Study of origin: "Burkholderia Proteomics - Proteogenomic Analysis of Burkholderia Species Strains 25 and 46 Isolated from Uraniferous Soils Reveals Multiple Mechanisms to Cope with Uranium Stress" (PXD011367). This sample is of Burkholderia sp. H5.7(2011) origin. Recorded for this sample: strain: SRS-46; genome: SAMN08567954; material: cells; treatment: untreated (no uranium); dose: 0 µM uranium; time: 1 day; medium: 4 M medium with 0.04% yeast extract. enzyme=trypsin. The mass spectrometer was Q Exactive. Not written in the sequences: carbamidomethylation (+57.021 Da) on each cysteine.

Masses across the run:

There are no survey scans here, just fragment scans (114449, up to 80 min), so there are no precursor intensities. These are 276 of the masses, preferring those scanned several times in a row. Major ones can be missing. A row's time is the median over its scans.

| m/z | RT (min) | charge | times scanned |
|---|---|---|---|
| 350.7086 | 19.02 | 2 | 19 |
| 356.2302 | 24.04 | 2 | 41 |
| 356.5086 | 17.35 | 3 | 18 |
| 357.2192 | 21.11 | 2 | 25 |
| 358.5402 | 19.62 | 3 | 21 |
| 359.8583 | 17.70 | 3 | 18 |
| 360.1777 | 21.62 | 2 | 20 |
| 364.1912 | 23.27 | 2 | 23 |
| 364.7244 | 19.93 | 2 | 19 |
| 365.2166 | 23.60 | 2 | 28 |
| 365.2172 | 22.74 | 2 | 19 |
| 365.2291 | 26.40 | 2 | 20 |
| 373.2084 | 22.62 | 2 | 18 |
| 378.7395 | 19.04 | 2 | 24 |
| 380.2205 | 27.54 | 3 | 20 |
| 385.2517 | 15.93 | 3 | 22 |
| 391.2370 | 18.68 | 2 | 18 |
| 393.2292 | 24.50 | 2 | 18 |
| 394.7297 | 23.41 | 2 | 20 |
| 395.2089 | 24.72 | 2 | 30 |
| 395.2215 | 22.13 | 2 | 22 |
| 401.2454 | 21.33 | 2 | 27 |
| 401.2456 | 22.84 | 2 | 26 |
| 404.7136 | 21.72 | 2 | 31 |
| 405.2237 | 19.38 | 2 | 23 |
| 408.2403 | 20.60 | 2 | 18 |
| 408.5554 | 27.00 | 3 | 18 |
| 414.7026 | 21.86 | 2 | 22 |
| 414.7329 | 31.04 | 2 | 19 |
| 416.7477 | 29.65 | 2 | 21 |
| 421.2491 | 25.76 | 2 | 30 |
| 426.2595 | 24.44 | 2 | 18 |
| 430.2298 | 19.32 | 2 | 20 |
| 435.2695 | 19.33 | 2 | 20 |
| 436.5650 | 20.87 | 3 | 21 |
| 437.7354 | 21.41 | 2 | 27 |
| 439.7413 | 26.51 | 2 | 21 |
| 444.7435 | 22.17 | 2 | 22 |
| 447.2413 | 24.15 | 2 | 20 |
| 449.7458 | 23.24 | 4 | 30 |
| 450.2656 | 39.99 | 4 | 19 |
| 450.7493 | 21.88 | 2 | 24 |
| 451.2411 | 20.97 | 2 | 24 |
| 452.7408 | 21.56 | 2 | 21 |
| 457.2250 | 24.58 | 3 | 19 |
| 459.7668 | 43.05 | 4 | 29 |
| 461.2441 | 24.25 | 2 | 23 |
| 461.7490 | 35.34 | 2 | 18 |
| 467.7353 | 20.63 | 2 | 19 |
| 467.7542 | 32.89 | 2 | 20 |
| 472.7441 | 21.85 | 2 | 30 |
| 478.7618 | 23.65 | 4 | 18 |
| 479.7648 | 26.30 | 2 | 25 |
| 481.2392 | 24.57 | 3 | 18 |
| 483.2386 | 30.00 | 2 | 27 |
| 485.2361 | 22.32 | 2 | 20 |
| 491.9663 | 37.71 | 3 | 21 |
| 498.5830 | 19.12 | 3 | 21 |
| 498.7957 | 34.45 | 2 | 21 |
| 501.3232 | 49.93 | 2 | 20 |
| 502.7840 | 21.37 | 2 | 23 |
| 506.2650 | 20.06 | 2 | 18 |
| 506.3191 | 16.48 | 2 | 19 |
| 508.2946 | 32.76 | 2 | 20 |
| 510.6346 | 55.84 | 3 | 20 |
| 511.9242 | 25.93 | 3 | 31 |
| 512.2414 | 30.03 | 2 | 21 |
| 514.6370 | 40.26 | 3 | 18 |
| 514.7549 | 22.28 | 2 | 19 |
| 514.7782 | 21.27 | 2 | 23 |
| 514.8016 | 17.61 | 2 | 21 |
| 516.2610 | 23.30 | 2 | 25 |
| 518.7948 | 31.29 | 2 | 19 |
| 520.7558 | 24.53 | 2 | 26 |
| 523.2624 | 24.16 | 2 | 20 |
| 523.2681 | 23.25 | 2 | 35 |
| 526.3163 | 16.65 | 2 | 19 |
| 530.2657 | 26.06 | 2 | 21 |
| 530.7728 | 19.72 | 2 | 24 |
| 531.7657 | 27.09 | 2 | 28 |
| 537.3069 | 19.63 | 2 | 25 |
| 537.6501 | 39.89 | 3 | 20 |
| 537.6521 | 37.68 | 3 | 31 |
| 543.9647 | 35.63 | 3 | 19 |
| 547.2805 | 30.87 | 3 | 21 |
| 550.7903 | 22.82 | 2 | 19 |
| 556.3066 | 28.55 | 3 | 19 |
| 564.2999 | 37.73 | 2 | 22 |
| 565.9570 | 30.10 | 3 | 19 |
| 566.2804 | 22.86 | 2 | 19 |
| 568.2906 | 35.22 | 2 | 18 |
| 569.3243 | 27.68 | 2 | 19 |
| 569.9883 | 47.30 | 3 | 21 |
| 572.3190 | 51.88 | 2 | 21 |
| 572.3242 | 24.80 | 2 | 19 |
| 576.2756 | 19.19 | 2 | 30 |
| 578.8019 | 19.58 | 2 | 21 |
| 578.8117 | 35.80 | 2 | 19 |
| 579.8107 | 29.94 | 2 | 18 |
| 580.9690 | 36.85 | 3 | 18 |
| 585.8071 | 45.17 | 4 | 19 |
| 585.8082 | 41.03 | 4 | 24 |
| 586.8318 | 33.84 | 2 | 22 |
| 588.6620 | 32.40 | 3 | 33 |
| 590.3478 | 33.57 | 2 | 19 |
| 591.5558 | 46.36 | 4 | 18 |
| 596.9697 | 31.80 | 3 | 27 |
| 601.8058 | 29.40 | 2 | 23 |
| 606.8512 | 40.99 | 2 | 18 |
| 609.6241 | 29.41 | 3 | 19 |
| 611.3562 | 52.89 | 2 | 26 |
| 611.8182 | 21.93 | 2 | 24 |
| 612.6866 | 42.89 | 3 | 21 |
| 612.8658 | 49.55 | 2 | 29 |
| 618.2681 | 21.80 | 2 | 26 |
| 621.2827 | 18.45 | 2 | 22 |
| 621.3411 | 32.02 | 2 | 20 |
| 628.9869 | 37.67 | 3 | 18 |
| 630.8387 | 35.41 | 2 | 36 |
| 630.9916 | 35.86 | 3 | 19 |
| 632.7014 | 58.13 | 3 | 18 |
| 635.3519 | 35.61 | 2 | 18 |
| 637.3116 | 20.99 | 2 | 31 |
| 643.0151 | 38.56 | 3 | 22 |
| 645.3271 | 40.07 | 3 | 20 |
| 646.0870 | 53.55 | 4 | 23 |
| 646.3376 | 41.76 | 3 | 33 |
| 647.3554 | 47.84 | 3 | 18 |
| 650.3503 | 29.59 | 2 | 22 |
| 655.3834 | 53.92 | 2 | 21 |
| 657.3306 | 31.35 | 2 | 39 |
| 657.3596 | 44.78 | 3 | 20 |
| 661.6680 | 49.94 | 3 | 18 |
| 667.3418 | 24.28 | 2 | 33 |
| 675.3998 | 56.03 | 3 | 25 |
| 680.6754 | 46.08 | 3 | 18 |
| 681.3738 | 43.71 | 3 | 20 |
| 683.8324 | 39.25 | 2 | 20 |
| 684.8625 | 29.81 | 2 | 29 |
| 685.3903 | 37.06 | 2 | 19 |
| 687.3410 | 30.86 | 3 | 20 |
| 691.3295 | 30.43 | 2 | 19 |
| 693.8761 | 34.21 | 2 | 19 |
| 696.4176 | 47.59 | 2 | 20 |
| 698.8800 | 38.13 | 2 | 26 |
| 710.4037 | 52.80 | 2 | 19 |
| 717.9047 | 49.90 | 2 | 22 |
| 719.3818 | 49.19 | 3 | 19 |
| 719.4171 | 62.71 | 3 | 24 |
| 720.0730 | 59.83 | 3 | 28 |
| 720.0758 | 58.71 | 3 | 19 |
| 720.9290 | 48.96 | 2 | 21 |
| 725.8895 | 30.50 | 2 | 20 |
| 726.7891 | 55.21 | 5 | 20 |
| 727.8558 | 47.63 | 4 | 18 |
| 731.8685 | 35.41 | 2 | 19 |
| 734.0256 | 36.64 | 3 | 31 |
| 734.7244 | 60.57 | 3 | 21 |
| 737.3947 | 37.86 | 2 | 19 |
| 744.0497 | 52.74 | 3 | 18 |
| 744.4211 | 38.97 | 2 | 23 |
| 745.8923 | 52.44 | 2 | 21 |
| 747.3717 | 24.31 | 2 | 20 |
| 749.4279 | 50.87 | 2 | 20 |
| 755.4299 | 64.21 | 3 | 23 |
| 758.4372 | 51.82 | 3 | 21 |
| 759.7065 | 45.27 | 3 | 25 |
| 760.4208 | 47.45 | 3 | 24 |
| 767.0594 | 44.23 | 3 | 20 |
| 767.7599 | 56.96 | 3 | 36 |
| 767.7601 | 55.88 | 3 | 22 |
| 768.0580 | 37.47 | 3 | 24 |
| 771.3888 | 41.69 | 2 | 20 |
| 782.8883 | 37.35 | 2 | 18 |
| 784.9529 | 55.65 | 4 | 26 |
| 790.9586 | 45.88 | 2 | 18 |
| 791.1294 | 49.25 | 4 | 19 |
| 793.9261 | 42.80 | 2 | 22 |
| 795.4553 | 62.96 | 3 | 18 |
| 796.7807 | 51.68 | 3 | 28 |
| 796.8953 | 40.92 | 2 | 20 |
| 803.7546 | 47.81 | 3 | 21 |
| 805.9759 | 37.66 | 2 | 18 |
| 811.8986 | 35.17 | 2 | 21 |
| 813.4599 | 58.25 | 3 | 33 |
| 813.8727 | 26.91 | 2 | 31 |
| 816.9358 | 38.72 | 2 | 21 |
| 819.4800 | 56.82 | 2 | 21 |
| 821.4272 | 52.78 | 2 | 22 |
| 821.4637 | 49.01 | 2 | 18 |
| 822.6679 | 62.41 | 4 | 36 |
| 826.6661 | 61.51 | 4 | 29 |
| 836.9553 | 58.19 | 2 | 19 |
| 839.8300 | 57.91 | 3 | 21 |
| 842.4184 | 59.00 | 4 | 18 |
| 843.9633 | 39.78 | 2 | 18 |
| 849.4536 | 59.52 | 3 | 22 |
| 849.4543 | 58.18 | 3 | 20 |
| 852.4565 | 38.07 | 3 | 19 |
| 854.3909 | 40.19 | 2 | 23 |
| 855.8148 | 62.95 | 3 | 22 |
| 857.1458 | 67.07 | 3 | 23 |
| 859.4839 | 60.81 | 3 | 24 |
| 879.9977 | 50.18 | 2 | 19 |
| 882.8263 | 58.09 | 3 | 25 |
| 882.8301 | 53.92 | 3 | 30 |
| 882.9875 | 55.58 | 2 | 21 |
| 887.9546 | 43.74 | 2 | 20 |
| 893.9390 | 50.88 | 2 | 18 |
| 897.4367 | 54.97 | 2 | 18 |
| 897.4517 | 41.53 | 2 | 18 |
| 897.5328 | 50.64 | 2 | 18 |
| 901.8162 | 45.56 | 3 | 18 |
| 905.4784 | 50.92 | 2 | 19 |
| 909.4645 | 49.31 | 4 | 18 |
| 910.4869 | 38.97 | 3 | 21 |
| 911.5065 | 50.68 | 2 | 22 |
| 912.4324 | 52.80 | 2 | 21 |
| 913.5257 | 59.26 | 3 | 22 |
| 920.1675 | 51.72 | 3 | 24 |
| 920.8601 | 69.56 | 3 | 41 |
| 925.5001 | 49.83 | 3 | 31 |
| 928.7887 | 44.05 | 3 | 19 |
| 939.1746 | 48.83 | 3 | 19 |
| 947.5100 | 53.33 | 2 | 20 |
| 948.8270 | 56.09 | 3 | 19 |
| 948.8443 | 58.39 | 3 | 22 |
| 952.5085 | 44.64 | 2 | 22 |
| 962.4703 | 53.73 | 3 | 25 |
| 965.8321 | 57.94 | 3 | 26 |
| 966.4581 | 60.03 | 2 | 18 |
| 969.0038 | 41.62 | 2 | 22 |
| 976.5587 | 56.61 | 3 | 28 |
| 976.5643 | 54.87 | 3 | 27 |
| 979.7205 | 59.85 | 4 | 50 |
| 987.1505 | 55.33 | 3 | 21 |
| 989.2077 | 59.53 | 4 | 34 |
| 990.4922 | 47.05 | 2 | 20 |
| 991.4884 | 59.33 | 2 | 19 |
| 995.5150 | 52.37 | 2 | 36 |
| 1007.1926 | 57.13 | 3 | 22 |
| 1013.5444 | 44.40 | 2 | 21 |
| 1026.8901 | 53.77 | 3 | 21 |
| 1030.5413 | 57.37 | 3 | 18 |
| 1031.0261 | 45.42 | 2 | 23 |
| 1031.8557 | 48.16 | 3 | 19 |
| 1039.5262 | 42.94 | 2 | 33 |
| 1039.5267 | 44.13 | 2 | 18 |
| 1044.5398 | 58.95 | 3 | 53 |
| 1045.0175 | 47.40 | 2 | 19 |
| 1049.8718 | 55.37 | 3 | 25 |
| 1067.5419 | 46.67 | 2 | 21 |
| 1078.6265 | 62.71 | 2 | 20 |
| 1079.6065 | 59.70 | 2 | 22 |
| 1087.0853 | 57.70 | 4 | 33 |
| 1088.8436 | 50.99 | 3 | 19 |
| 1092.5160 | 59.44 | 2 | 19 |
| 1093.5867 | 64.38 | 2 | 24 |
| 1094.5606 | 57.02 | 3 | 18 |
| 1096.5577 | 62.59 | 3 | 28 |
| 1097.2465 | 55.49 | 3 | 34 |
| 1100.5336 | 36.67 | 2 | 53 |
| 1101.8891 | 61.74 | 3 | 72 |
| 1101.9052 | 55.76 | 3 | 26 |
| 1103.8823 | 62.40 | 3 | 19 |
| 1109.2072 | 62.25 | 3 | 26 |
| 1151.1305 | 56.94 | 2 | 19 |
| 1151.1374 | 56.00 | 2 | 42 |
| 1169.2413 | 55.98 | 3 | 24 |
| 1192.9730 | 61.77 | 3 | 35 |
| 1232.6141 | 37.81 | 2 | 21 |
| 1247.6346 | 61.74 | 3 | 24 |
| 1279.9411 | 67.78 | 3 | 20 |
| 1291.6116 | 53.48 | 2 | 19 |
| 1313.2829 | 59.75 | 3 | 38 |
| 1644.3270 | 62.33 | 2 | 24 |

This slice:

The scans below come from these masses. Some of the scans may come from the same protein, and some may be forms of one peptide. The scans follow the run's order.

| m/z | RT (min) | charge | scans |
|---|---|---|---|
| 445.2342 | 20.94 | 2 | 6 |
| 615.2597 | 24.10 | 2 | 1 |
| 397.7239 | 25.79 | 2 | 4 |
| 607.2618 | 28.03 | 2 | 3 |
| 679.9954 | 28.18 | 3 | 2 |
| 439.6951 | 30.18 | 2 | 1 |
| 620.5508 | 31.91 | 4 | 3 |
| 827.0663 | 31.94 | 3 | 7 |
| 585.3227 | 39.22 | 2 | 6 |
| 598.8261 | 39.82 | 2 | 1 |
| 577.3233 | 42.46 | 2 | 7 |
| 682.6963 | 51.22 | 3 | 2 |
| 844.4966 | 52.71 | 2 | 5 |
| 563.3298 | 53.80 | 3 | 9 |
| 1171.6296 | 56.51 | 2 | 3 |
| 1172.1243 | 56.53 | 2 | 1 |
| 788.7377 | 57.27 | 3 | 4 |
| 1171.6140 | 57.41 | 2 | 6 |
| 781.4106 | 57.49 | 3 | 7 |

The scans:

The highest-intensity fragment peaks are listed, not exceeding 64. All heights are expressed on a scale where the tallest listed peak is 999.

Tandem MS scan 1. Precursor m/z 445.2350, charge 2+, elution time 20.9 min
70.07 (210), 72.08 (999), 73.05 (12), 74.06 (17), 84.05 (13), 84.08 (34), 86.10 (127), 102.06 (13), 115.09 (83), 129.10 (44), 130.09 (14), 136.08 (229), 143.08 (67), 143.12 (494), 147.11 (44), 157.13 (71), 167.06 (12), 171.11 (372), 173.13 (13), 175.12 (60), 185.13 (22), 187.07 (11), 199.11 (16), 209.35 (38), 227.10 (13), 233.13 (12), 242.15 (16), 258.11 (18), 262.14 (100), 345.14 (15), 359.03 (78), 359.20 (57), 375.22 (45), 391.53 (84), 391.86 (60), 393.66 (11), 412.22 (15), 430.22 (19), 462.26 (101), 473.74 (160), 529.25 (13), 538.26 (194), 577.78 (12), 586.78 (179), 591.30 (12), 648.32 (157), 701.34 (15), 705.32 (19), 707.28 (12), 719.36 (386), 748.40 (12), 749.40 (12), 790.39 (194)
Sequences that fit:
* VAAGESLDK [secure]
Source protein: a variant or close relative of Protein translocase subunit SecA (secA, A0AB73FRY0, Burkholderia ubonensis)
Annotated peaks: 72.08: immonium V, 84.05: immonium E-H2O, 84.08: immonium K-NH3, 86.10: immonium L/I, 102.06: immonium E, 115.09: AA-CO internal, 129.10: y1-H2O, 130.09: y1-NH3, 143.08: AA internal, 143.12: a2, 147.11: y1, 171.11: b2, 187.07: GE internal, 242.15: b3, 258.11: AGE internal, 262.14: y2, 345.14: AGES internal, 375.22: y3, 462.26: y4, 591.30: y5, 648.32: y6, 701.34: y7-H2O, 719.36: y7, 790.39: y8

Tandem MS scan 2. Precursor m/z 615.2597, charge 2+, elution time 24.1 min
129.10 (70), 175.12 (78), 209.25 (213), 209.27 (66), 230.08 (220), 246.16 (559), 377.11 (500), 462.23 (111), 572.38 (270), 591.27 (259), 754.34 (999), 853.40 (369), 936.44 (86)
Sequences that fit:
* DNM[+15.9949]VYETDAR [secure]
Source protein: Protein translocase subunit SecA (secA, A0AB73FRY0, Burkholderia ubonensis)
Annotated peaks: 175.12: y1, 230.08: b2, 246.16: y2, 377.11: b3, 462.23: y4, 591.27: y5, 754.34: y6, 853.40: y7, 936.44: y8-CH4SO

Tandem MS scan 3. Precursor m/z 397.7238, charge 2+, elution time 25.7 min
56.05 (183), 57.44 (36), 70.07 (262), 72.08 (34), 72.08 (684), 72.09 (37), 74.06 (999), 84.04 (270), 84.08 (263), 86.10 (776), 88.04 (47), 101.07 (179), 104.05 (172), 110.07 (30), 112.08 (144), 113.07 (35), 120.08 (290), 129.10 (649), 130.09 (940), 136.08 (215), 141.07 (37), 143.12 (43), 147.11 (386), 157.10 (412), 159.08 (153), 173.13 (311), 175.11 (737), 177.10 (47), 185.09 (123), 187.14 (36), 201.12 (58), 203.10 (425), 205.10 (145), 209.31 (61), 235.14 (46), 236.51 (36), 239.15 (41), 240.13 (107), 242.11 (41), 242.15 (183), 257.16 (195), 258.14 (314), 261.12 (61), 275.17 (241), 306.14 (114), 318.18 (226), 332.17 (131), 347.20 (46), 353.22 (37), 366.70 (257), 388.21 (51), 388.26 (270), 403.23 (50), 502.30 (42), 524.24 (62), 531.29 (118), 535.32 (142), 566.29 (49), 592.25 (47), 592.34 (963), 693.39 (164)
Sequences that fit:
* TTGFLQK [secure]
Source protein: Protein translocase subunit SecA (secA, A0AB73FRY0, Burkholderia ubonensis)
Annotated peaks: 74.06: a1, 84.04: immonium Q-NH3, 84.08: immonium K-NH3, 86.10: immonium L/I, 101.07: immonium Q, 120.08: immonium F, 129.10: y1-H2O, 130.09: y1-NH3, 141.07: TG-H2O internal, 147.11: y1, 159.08: TG internal, 175.11: a2, 177.10: GF-CO internal, 185.09: b2-H2O, 203.10: b2, 205.10: GF internal, 242.11: b3-H2O, 242.15: LQ internal, 257.16: y2-H2O, 258.14: y2-NH3, 275.17: y2, 306.14: TGF internal, 318.18: GFL internal, 347.20: y6(2+), 388.26: y3, 535.32: y4, 592.34: y5, 693.39: y6

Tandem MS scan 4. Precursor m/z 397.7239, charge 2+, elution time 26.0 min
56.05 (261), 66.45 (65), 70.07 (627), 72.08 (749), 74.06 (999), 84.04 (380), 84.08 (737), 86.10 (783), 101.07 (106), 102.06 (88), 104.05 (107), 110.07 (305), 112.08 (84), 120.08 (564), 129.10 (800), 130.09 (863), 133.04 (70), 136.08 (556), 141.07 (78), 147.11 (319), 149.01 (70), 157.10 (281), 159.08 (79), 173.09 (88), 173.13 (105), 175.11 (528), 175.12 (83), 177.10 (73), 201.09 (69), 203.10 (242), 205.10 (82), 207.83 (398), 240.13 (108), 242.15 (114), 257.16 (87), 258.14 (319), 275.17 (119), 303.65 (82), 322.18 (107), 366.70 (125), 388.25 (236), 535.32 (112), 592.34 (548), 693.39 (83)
The same precursor as scan 3 and at about the same time. Recurring here: scan 3's b2, y1, y2, y3, y4, y5 and y6.
Sequences that fit:
* TTGFLQK [secure]
Source protein: Protein translocase subunit SecA (secA, A0AB73FRY0, Burkholderia ubonensis)
Annotated peaks: 74.06: a1, 84.04: immonium Q-NH3, 84.08: immonium K-NH3, 86.10: immonium L/I, 101.07: immonium Q, 120.08: immonium F, 129.10: y1-H2O, 130.09: y1-NH3, 141.07: TG-H2O internal, 147.11: y1, 159.08: TG internal, 175.11: a2, 177.10: GF-CO internal, 203.10: b2, 205.10: GF internal, 242.15: LQ internal, 257.16: y2-H2O, 258.14: y2-NH3, 275.17: y2, 388.25: y3, 535.32: y4, 592.34: y5, 693.39: y6

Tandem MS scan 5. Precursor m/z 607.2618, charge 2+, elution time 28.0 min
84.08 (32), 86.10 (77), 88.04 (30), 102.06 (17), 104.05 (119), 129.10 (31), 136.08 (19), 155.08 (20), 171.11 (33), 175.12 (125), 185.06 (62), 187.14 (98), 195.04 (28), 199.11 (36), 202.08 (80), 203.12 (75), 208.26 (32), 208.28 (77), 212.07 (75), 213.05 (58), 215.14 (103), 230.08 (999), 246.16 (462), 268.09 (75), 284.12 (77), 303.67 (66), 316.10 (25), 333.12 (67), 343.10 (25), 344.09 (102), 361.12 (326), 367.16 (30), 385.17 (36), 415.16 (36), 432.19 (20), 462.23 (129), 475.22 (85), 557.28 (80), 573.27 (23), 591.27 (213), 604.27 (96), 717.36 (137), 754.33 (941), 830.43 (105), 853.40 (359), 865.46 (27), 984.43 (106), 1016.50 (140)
Against scan 2, the neutral mass is about 16.00 Da lighter. The peaks in common include that scan's b2, y1, y2, y4, y5, y6 and y7. Moved by the same mass: that scan's b3 to 361.12.
Sequences that fit:
* DNMVYETDAR [secure]
Source protein: Protein translocase subunit SecA (secA, A0AB73FRY0, Burkholderia ubonensis)
Annotated peaks: 88.04: a1, 102.06: immonium E, 104.05: immonium M, 136.08: immonium Y, 175.12: y1, 202.08: a2, 212.07: b2-H2O, 213.05: b2-NH3, 230.08: b2, 246.16: y2, 333.12: a3, 343.10: b3-H2O, 344.09: b3-NH3, 361.12: b3, 462.23: y4, 591.27: y5, 754.33: y6, 853.40: y7
Likely also present: TPGEIIEGNER, 2+, precursor 607.80. Ions: 199.11: b2, 385.17: b4, 475.22: y4, 604.27: y5, 717.36: y6, 830.43: y7, 1016.50: y9

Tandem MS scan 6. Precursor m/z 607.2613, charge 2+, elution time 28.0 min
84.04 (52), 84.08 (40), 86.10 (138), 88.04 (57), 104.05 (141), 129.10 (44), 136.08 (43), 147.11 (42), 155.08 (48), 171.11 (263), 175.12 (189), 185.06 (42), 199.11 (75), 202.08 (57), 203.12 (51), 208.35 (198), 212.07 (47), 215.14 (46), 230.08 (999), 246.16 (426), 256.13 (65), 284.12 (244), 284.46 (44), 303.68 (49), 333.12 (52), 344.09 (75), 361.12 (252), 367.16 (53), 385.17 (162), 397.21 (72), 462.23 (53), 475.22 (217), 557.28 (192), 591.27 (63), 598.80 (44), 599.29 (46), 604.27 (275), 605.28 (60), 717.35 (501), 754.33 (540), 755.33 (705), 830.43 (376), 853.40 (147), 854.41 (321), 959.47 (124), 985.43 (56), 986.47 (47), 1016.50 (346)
Same precursor as scan 5 and at about the same time. Shared peaks include that scan's b2, b3, y1, y2, y4, y5, y6 and y7.
Sequences that fit:
* DNMVYETDAR [secure]
Source protein: Protein translocase subunit SecA (secA, A0AB73FRY0, Burkholderia ubonensis)
Annotated peaks: 84.04: immonium E-H2O, 88.04: a1, 104.05: immonium M, 136.08: immonium Y, 175.12: y1, 202.08: a2, 212.07: b2-H2O, 230.08: b2, 246.16: y2, 333.12: a3, 344.09: b3-NH3, 361.12: b3, 462.23: y4, 591.27: y5, 754.33: y6, 853.40: y7
Likely also present: TPGEIIEGNER, 2+, precursor 607.80. Ions: 199.11: b2, 256.13: b3, 385.17: b4, 475.22: y4, 604.27: y5, 717.35: y6, 830.43: y7, 959.47: y8, 1016.50: y9

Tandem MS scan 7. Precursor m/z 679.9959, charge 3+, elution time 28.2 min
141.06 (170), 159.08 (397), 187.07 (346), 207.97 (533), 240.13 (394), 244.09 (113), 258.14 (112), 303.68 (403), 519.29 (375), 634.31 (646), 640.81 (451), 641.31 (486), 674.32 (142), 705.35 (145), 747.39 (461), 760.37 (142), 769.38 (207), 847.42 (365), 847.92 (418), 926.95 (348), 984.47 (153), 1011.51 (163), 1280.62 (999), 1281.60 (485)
Sequences that fit:
* ADGTGVEKPGDYTLDEKSR [secure]
Source protein: a variant or close relative of Protein translocase subunit SecA (secA, A0AB73FRY0, Burkholderia ubonensis)
Annotated peaks: 159.08: a2, 187.07: b2, 240.13: EK-H2O internal, 244.09: b3, 258.14: EK internal, 519.29: y4, 634.31: y5, 640.81: y11(2+), 641.31: y11(2+) 13C, 674.32: p-NH3(3+), 747.39: y6, 760.37: y13-H2O(2+), 769.38: y13(2+), 847.42: y15(2+), 847.92: y15(2+) 13C, 1011.51: y8, 1280.62: y11

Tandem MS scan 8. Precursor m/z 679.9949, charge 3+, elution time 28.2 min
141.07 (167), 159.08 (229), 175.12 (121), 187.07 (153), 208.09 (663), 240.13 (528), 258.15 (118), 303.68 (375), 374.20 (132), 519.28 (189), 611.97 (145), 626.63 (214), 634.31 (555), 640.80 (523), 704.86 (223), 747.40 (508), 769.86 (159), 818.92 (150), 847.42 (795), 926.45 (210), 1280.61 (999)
The same precursor as scan 7 and at about the same time. The peaks in common include scan 7's b2, y4, y5, y6, y11, y11(2+) and y15(2+).
Sequences that fit:
* ADGTGVEKPGDYTLDEKSR [secure]
Source protein: a variant or close relative of Protein translocase subunit SecA (secA, A0AB73FRY0, Burkholderia ubonensis)
Annotated peaks: 159.08: a2, 175.12: y1, 187.07: b2, 240.13: EK-H2O internal, 258.15: EK internal, 374.20: y6(2+), 519.28: y4, 634.31: y5, 640.80: y11(2+), 704.86: y12(2+), 747.40: y6, 847.42: y15(2+), 926.45: y17(2+), 1280.61: y11

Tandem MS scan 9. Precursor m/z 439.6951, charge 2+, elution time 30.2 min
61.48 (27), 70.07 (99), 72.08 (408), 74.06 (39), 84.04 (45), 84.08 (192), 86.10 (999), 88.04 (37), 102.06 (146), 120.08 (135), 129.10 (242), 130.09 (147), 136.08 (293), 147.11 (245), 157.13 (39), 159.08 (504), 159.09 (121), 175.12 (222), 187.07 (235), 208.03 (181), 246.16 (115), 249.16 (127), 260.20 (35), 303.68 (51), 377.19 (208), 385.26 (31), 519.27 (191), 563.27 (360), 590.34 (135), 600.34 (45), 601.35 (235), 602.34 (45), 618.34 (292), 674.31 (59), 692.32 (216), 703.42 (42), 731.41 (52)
Sequences that fit:
* DAEWMAR [probable]
Source protein: Protein translocase subunit SecA (secA, A0AB73FRY0, Burkholderia ubonensis)
Annotated peaks: 84.04: immonium E-H2O, 88.04: a1, 102.06: immonium E, 159.08: a2, 159.09: immonium W, 175.12: y1, 187.07: b2, 246.16: y2, 377.19: y3, 563.27: y4, 674.31: y5-H2O, 692.32: y5

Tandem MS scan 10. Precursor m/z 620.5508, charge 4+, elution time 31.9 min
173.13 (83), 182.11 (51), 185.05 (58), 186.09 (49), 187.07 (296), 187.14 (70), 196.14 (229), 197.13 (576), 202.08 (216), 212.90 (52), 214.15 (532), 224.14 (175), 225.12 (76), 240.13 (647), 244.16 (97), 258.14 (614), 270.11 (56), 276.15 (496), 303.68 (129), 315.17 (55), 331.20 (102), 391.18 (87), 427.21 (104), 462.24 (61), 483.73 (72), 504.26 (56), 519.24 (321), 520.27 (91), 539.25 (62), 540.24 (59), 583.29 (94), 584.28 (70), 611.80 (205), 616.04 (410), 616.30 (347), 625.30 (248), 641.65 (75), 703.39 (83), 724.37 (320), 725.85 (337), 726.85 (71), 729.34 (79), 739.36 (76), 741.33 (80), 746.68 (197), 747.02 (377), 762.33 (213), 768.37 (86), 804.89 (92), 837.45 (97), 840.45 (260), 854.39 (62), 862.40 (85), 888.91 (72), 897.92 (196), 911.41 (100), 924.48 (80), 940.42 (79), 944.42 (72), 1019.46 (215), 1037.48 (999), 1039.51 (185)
Sequences that fit:
* QIGEEKADGTGVEKPGDYTLDEK [secure]
Source protein: Protein translocase subunit SecA (secA, A0AB73FRY0, Burkholderia ubonensis)
Annotated peaks: 187.07: GE internal, 214.15: a2, 224.14: b2-H2O, 225.12: b2-NH3, 258.14: y2-H2O, 270.11: PGD internal, 276.15: y2, 315.17: KAD internal, 391.18: y3, 427.21: b8-H2O(2+), 504.26: y4, 519.24: y9(2+), 539.25: b5-H2O, 540.24: b5-NH3, 583.29: y10(2+), 584.28: b12-H2O(2+), 616.04: p-H2O(4+), 616.30: p-NH3(4+), 641.65: y18(3+), 725.85: y13(2+), 739.36: b7-NH3, 746.68: y21(3+), 747.02: y21(3+) 13C, 768.37: y6, 804.89: y15(2+), 854.39: b8-NH3, 862.40: y16(2+), 888.91: y17-H2O(2+), 897.92: y17(2+), 911.41: b9-NH3, 940.42: y8, 1019.46: y9-H2O, 1037.48: y9

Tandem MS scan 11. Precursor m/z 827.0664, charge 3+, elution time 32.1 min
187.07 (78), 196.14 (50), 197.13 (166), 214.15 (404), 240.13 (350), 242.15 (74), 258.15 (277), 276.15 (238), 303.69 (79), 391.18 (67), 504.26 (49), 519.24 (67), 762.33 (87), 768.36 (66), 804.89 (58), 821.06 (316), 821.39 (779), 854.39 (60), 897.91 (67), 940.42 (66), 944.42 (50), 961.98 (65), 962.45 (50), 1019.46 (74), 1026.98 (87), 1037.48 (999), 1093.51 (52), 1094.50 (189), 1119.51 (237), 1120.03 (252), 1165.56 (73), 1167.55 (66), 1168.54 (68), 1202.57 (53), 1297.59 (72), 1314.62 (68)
Same neutral mass as scan 10, at another charge and at about the same time. Shared peaks include that scan's y3, y4, y6, y8, y9, y9(2+), y15(2+) and y17(2+).
Sequences that fit:
* QIGEEKADGTGVEKPGDYTLDEK [secure]
Source protein: Protein translocase subunit SecA (secA, A0AB73FRY0, Burkholderia ubonensis)
Annotated peaks: 187.07: GE internal, 214.15: a2, 242.15: b2, 258.15: y2-H2O, 276.15: y2, 391.18: y3, 504.26: y4, 519.24: y9(2+), 768.36: y6, 804.89: y15(2+), 821.06: p-H2O(3+), 821.39: p-NH3(3+), 854.39: b8-NH3, 897.91: y17(2+), 940.42: y8, 961.98: y18(2+), 1019.46: y9-H2O, 1037.48: y9, 1093.51: b21-H2O(2+), 1119.51: y21(2+), 1165.56: y10, 1167.55: b12-H2O, 1168.54: b12-NH3, 1297.59: b13-NH3, 1314.62: b13

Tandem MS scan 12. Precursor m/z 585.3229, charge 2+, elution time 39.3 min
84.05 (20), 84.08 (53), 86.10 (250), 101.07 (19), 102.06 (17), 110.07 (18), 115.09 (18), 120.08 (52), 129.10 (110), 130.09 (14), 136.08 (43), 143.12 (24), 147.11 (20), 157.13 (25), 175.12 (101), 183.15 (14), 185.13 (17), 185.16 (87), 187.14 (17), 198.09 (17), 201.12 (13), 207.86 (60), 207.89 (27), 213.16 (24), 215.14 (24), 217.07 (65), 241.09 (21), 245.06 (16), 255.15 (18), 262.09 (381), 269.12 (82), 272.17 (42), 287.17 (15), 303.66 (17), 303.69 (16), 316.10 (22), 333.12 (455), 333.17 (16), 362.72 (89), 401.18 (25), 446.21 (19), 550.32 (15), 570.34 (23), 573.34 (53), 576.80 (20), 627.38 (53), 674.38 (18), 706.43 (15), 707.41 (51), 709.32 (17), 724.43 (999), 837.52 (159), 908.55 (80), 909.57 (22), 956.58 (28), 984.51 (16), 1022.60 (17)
Sequences that fit:
* M[+15.9949]NALPPLLER [secure]
Source protein: Protein translocase subunit SecA (secA, A0AB73FRY0, Burkholderia ubonensis)
Annotated peaks: 84.05: immonium E-H2O, 86.10: immonium L/I, 102.06: immonium E, 157.13: AL-CO internal, 175.12: y1, 185.13: AL internal, 198.09: b2-CH4SO, 245.06: b2-NH3, 262.09: b2, 269.12: b3-CH4SO, 316.10: b3-NH3, 333.12: b3, 362.72: y6(2+), 446.21: b4, 550.32: PPLLE internal, 627.38: y5, 706.43: y6-H2O, 707.41: y6-NH3, 724.43: y6, 837.52: y7, 908.55: y8, 1022.60: y9

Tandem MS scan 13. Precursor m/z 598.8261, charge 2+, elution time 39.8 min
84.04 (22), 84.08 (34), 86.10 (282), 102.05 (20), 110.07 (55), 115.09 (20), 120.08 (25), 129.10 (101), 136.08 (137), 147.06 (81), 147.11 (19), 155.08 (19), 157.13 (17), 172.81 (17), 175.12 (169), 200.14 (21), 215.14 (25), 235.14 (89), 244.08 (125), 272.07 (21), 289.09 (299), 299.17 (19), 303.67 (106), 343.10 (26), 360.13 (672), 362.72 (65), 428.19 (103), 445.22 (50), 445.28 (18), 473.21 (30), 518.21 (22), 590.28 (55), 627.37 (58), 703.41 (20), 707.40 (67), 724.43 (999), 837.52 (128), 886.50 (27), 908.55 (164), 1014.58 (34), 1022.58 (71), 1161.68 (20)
Relative to scan 12, this peptide measures about 27.01 Da heavier. Recurring here: scan 12's y1, y5, y6, y6(2+), y7, y8 and y9. Moved by the same mass: that scan's b2 to 289.09, b3 to 360.13, b4 to 473.21.
Sequences that fit:
* [+43.0058]-MNALPPLLER [probable]
Source protein: Protein translocase subunit SecA (secA, A0AB73FRY0, Burkholderia ubonensis)
Annotated peaks: 84.04: immonium E-H2O, 86.10: immonium L/I, 102.05: immonium E, 147.06: a1, 175.12: y1, 272.07: b2-NH3, 289.09: b2, 299.17: NAL internal, 343.10: b3-NH3, 360.13: b3, 362.72: y6(2+), 445.22: a4, 473.21: b4, 627.37: y5, 707.40: y6-NH3, 724.43: y6, 837.52: y7, 908.55: y8, 1022.58: y9

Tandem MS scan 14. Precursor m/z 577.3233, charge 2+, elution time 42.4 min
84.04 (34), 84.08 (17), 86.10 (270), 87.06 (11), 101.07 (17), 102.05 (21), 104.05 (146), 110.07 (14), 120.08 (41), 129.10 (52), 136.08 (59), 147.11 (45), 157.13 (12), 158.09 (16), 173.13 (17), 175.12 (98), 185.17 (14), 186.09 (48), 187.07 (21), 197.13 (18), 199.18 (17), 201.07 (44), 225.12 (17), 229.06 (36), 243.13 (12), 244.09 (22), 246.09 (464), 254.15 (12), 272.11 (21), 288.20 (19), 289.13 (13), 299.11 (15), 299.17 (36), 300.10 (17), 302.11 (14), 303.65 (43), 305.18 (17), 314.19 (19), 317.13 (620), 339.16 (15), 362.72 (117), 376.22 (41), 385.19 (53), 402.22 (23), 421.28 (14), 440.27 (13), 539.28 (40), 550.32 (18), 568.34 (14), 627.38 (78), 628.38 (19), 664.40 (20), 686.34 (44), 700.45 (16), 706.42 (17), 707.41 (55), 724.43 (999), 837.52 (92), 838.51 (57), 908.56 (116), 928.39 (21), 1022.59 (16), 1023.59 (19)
Relative to scan 12, this peptide measures about 16.00 Da lighter. The peaks in common include that scan's y1, y5, y6, y6(2+), y7, y8 and y9. Moved by the same mass: scan 12's b2 to 246.09, b3 to 317.13.
Sequences that fit:
* MNALPPLLER [secure]
Source protein: Protein translocase subunit SecA (secA, A0AB73FRY0, Burkholderia ubonensis)
Annotated peaks: 84.04: immonium E-H2O, 86.10: immonium L/I, 87.06: immonium N, 102.05: immonium E, 104.05: immonium M, 158.09: y1-NH3, 175.12: y1, 186.09: NA internal, 225.12: LE-H2O internal, 229.06: b2-NH3, 243.13: LE internal, 246.09: b2, 289.13: a3, 299.11: b3-H2O, 299.17: NAL internal, 300.10: b3-NH3, 314.19: y5(2+), 317.13: b3, 362.72: y6(2+), 421.28: LPPL internal, 550.32: PPLLE internal, 627.38: y5, 706.42: y6-H2O, 707.41: y6-NH3, 724.43: y6, 837.52: y7, 908.56: y8, 1022.59: y9, 1023.59: y9 13C

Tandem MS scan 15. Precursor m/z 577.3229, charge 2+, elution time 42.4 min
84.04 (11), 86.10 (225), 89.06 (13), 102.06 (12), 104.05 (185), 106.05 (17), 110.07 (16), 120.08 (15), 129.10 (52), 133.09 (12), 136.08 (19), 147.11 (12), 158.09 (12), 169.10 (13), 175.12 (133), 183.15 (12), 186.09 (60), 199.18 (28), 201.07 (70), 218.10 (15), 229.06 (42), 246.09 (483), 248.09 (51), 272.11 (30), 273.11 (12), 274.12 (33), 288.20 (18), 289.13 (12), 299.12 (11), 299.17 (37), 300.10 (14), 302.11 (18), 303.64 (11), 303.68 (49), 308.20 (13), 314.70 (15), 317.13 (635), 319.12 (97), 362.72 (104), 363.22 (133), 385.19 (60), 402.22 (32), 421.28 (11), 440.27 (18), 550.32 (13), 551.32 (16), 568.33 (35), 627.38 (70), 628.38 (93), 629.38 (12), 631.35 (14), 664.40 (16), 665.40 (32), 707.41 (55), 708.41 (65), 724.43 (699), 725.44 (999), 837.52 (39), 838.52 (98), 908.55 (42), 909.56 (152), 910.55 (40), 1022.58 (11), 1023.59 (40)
The same precursor as scan 14 and at about the same time. Shared peaks include scan 14's b2, b3, y1, y5, y6, y6(2+), y7 and y8.
Sequences that fit:
* MNALPPLLER [secure]
Source protein: Protein translocase subunit SecA (secA, A0AB73FRY0, Burkholderia ubonensis)
Annotated peaks: 84.04: immonium E-H2O, 86.10: immonium L/I, 102.06: immonium E, 104.05: immonium M, 158.09: y1-NH3, 175.12: y1, 186.09: NA internal, 218.10: a2, 229.06: b2-NH3, 246.09: b2, 289.13: a3, 299.12: b3-H2O, 299.17: NAL internal, 300.10: b3-NH3, 308.20: LPP internal, 317.13: b3, 362.72: y6(2+), 421.28: LPPL internal, 550.32: PPLLE internal, 627.38: y5, 707.41: y6-NH3, 724.43: y6, 837.52: y7, 908.55: y8

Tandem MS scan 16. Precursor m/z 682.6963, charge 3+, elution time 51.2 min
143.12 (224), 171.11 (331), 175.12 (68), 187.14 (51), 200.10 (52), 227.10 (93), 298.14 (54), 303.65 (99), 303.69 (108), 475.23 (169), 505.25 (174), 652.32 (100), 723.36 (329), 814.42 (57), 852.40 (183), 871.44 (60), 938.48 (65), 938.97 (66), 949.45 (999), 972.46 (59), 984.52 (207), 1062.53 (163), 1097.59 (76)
Sequences that fit:
* VAAGESLDKLLPEAFAVCR [secure]
Source protein: a variant or close relative of Protein translocase subunit SecA (secA, A0AB73FRY0, Burkholderia ubonensis)
Annotated peaks: 143.12: a2, 171.11: b2, 175.12: y1, 200.10: AAG internal, 227.10: PE internal, 298.14: PEA internal, 475.23: y8(2+), 505.25: y4, 652.32: y5, 723.36: y6, 852.40: y7, 871.44: b9, 938.48: y17(2+), 949.45: y8, 1062.53: y9

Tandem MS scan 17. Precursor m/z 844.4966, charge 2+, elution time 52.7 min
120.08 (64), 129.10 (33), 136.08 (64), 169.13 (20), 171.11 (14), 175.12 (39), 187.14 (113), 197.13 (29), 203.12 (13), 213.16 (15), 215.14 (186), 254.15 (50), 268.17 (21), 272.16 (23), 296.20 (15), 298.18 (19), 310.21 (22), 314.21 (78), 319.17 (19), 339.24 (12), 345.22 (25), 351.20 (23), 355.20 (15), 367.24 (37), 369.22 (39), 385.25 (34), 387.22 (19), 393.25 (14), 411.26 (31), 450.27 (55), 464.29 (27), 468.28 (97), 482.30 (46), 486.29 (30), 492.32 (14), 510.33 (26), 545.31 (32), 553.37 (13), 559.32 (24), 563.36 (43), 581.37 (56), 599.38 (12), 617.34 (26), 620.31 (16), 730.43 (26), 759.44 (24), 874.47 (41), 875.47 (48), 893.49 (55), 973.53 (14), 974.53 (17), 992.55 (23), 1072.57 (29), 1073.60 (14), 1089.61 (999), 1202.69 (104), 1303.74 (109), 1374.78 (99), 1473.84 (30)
Sequences that fit:
* TLVATLPVYLNALSGR [secure]
Source protein: Protein translocase subunit SecA (secA, A0AB73FRY0, Burkholderia ubonensis)
Annotated peaks: 136.08: immonium Y, 171.11: VA internal, 175.12: y1, 187.14: a2, 197.13: b2-H2O, 213.16: LV internal, 215.14: b2, 254.15: VAT-H2O internal, 272.16: VAT internal, 296.20: b3-H2O, 310.21: LPV internal, 314.21: b3, 319.17: y3, 367.24: b4-H2O, 385.25: b4, 411.26: TLPV internal, 468.28: b5-H2O, 486.29: b5, 545.31: y10(2+), 581.37: b6-H2O, 599.38: b6, 617.34: y6, 730.43: y7, 875.47: y8-H2O, 893.49: y8, 992.55: y9, 1089.61: y10, 1202.69: y11, 1303.74: y12, 1374.78: y13, 1473.84: y14
Likely also present: FDDTNPEKESVEYVDSIVDAVR, 3+, precursor 843.07. Ions: 345.22: y3, 559.32: y5, 759.44: y7, 874.47: y8, 973.53: y9

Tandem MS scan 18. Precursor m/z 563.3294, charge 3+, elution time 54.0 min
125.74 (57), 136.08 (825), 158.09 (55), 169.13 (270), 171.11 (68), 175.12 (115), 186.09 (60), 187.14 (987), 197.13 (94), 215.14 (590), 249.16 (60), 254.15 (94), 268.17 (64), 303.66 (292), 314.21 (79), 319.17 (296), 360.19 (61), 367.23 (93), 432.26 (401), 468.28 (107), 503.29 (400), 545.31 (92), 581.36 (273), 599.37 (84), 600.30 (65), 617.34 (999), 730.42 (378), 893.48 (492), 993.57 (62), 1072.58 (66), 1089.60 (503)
The same neutral mass as scan 17, at another charge. The peaks in common include that scan's b6, y1, y3, y6, y7, y8, y10 and y10(2+).
Sequences that fit:
* TLVATLPVYLNALSGR [secure]
Source protein: Protein translocase subunit SecA (secA, A0AB73FRY0, Burkholderia ubonensis)
Annotated peaks: 136.08: immonium Y, 158.09: y1-NH3, 171.11: VA internal, 175.12: y1, 186.09: NA internal, 187.14: a2, 197.13: b2-H2O, 215.14: b2, 314.21: b3, 319.17: y3, 360.19: PVY internal, 367.23: b4-H2O, 432.26: y4, 468.28: b5-H2O, 503.29: y5, 545.31: y10(2+), 581.36: b6-H2O, 599.37: b6, 617.34: y6, 730.42: y7, 893.48: y8, 1072.58: y10-NH3, 1089.60: y10

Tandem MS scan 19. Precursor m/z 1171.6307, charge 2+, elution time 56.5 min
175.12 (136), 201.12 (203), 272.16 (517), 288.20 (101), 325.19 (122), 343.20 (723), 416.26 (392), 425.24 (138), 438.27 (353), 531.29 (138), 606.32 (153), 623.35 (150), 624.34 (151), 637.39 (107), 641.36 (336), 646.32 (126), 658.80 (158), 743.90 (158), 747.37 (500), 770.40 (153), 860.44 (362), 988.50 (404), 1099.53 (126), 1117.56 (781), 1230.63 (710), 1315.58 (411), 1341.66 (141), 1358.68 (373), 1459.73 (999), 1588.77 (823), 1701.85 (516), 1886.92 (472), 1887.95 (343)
Sequences that fit:
* TVAAINALETQIEQLTDDQLR [probable]
Source protein: a variant or close relative of Protein translocase subunit SecA (secA, A0AB73FRY0, Burkholderia ubonensis)
Annotated peaks: 175.12: y1, 201.12: b2, 272.16: b3, 288.20: y2, 325.19: b4-H2O, 343.20: b4, 416.26: y3, 438.27: b5-H2O, 531.29: y4, 623.35: b7-H2O, 624.34: b7-NH3, 641.36: b7, 646.32: y5, 747.37: y6, 860.44: y7, 988.50: y8, 1099.53: y9-H2O, 1117.56: y9, 1230.63: y10, 1341.66: y11-NH3, 1358.68: y11, 1459.73: y12, 1588.77: y13, 1701.85: y14, 1886.92: y16

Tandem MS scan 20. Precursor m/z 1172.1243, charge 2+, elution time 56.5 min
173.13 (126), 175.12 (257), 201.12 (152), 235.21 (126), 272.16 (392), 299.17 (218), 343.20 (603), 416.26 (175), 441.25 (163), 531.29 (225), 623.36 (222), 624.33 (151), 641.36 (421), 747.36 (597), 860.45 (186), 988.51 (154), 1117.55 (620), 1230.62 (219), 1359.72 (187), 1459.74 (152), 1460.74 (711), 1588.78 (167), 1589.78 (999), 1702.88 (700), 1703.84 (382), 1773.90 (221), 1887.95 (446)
Sequences that fit:
* TVAAINALETQIEQLTDDQLR at M+1 [probable]
Source protein: a variant or close relative of Protein translocase subunit SecA (secA, A0AB73FRY0, Burkholderia ubonensis)
Annotated peaks: 173.13: a2, 175.12: y1, 201.12: b2, 272.16: b3, 299.17: AIN internal, 343.20: b4, 416.26: y3, 531.29: y4, 623.36: b7-H2O, 624.33: b7-NH3, 641.36: b7, 747.36: y6, 860.45: y7, 988.51: y8, 1117.55: y9, 1230.62: y10, 1459.74: y12, 1460.74: y12 13C, 1588.78: y13, 1589.78: y13 13C

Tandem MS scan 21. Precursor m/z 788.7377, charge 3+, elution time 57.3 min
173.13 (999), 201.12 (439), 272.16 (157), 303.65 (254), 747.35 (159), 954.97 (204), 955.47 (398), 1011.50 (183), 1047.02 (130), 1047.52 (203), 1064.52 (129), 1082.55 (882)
Sequences that fit:
* TVAAINALETQIEQLTDDQLR and a sodium ion in place of a proton (+21.982 Da), position not fixed by the fragments [uncertain]
Source protein: a variant or close relative of Protein translocase subunit SecA (secA, A0AB73FRY0, Burkholderia ubonensis), if the peptide is right
Annotated peaks: 173.13: a2, 201.12: b2, 272.16: b3, 954.97: y16(2+), 955.47: y16(2+) 13C, 1011.50: y17(2+), 1047.02: y18(2+), 1047.52: y18(2+) 13C, 1082.55: y19(2+)

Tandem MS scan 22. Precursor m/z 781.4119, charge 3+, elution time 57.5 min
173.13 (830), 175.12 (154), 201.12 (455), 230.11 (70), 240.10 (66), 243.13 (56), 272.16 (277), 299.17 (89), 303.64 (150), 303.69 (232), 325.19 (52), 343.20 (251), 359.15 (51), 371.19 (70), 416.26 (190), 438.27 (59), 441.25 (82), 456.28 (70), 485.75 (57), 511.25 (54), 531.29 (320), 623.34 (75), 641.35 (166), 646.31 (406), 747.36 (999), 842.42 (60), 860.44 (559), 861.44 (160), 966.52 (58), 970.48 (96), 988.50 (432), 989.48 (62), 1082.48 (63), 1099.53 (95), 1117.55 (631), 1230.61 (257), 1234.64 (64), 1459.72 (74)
Same neutral mass as scan 19, in a different charge state. Shared peaks include that scan's y4, y5, y6, y7, y8, y9, y10 and y12.
Sequences that fit:
* TVAAINALETQIEQLTDDQLR [secure]
Source protein: a variant or close relative of Protein translocase subunit SecA (secA, A0AB73FRY0, Burkholderia ubonensis)
Annotated peaks: 173.13: a2, 175.12: y1, 201.12: b2, 230.11: TQ internal, 243.13: LE internal, 272.16: b3, 299.17: AIN internal, 325.19: b4-H2O, 343.20: b4, 359.15: ETQ internal, 371.19: QIE internal, 416.26: y3, 438.27: b5-H2O, 456.28: b5, 485.75: y8-H2O(2+), 531.29: y4, 623.34: b7-H2O, 641.35: b7, 646.31: y5, 747.36: y6, 842.42: y7-H2O, 860.44: y7, 966.52: b10-H2O, 970.48: y8-H2O, 988.50: y8, 1099.53: y9-H2O, 1117.55: y9, 1230.61: y10, 1459.72: y12

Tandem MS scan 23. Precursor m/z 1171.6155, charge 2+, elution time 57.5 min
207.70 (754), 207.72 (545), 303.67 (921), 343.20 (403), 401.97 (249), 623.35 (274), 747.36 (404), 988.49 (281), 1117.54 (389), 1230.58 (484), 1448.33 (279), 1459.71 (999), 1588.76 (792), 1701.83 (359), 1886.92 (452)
The same neutral mass as scan 22, at another charge and at about the same time. Shared peaks include that scan's b4, y6, y8, y9 and y12.
Sequences that fit:
* TVAAINALETQIEQLTDDQLR [probable]
Source protein: a variant or close relative of Protein translocase subunit SecA (secA, A0AB73FRY0, Burkholderia ubonensis)
Annotated peaks: 343.20: b4, 623.35: b7-H2O, 747.36: y6, 988.49: y8, 1117.54: y9, 1459.71: y12, 1588.76: y13, 1701.83: y14, 1886.92: y16

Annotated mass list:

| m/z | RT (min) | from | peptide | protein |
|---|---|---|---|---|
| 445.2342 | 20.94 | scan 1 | VAAGESLDK | a variant or close relative of secA |
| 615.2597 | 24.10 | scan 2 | DNM[+15.9949]VYETDAR | secA |
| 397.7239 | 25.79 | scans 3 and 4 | TTGFLQK | secA |
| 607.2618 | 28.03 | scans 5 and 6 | DNMVYETDAR | secA |
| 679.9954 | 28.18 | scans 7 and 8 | ADGTGVEKPGDYTLDEKSR | a variant or close relative of secA |
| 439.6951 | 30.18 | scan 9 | DAEWMAR | secA |
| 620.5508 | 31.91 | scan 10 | QIGEEKADGTGVEKPGDYTLDEK | secA |
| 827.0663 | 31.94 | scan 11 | QIGEEKADGTGVEKPGDYTLDEK | secA |
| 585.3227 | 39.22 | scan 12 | M[+15.9949]NALPPLLER | secA |
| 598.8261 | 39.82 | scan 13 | [+43.0058]-MNALPPLLER | secA |
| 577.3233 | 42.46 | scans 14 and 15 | MNALPPLLER | secA |
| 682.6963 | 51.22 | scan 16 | VAAGESLDKLLPEAFAVCR | a variant or close relative of secA |
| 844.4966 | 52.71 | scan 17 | TLVATLPVYLNALSGR | secA |
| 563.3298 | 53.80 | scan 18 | TLVATLPVYLNALSGR | secA |
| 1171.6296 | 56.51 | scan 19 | TVAAINALETQIEQLTDDQLR | a variant or close relative of secA |
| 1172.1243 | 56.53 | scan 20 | TVAAINALETQIEQLTDDQLR at M+1 | a variant or close relative of secA |
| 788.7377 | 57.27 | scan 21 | TVAAINALETQIEQLTDDQLR plus a sodium ion in place of a proton (+21.982 Da), site not determined (only a guess) | a variant or close relative of secA, if the peptide is right |
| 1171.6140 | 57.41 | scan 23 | TVAAINALETQIEQLTDDQLR | a variant or close relative of secA |
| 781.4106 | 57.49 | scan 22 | TVAAINALETQIEQLTDDQLR | a variant or close relative of secA |

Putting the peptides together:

- Scans 1, 2, 3, 4, 5, 6, 7, 8, 9, 10, 11, 12, 13, 14, 15, 16, 17, 18, 19, 20, 22 and 23: 10 peptides of Protein translocase subunit SecA (secA, A0AB73FRY0, Burkholderia ubonensis) or of its close relatives. Scan 21 may belong here too.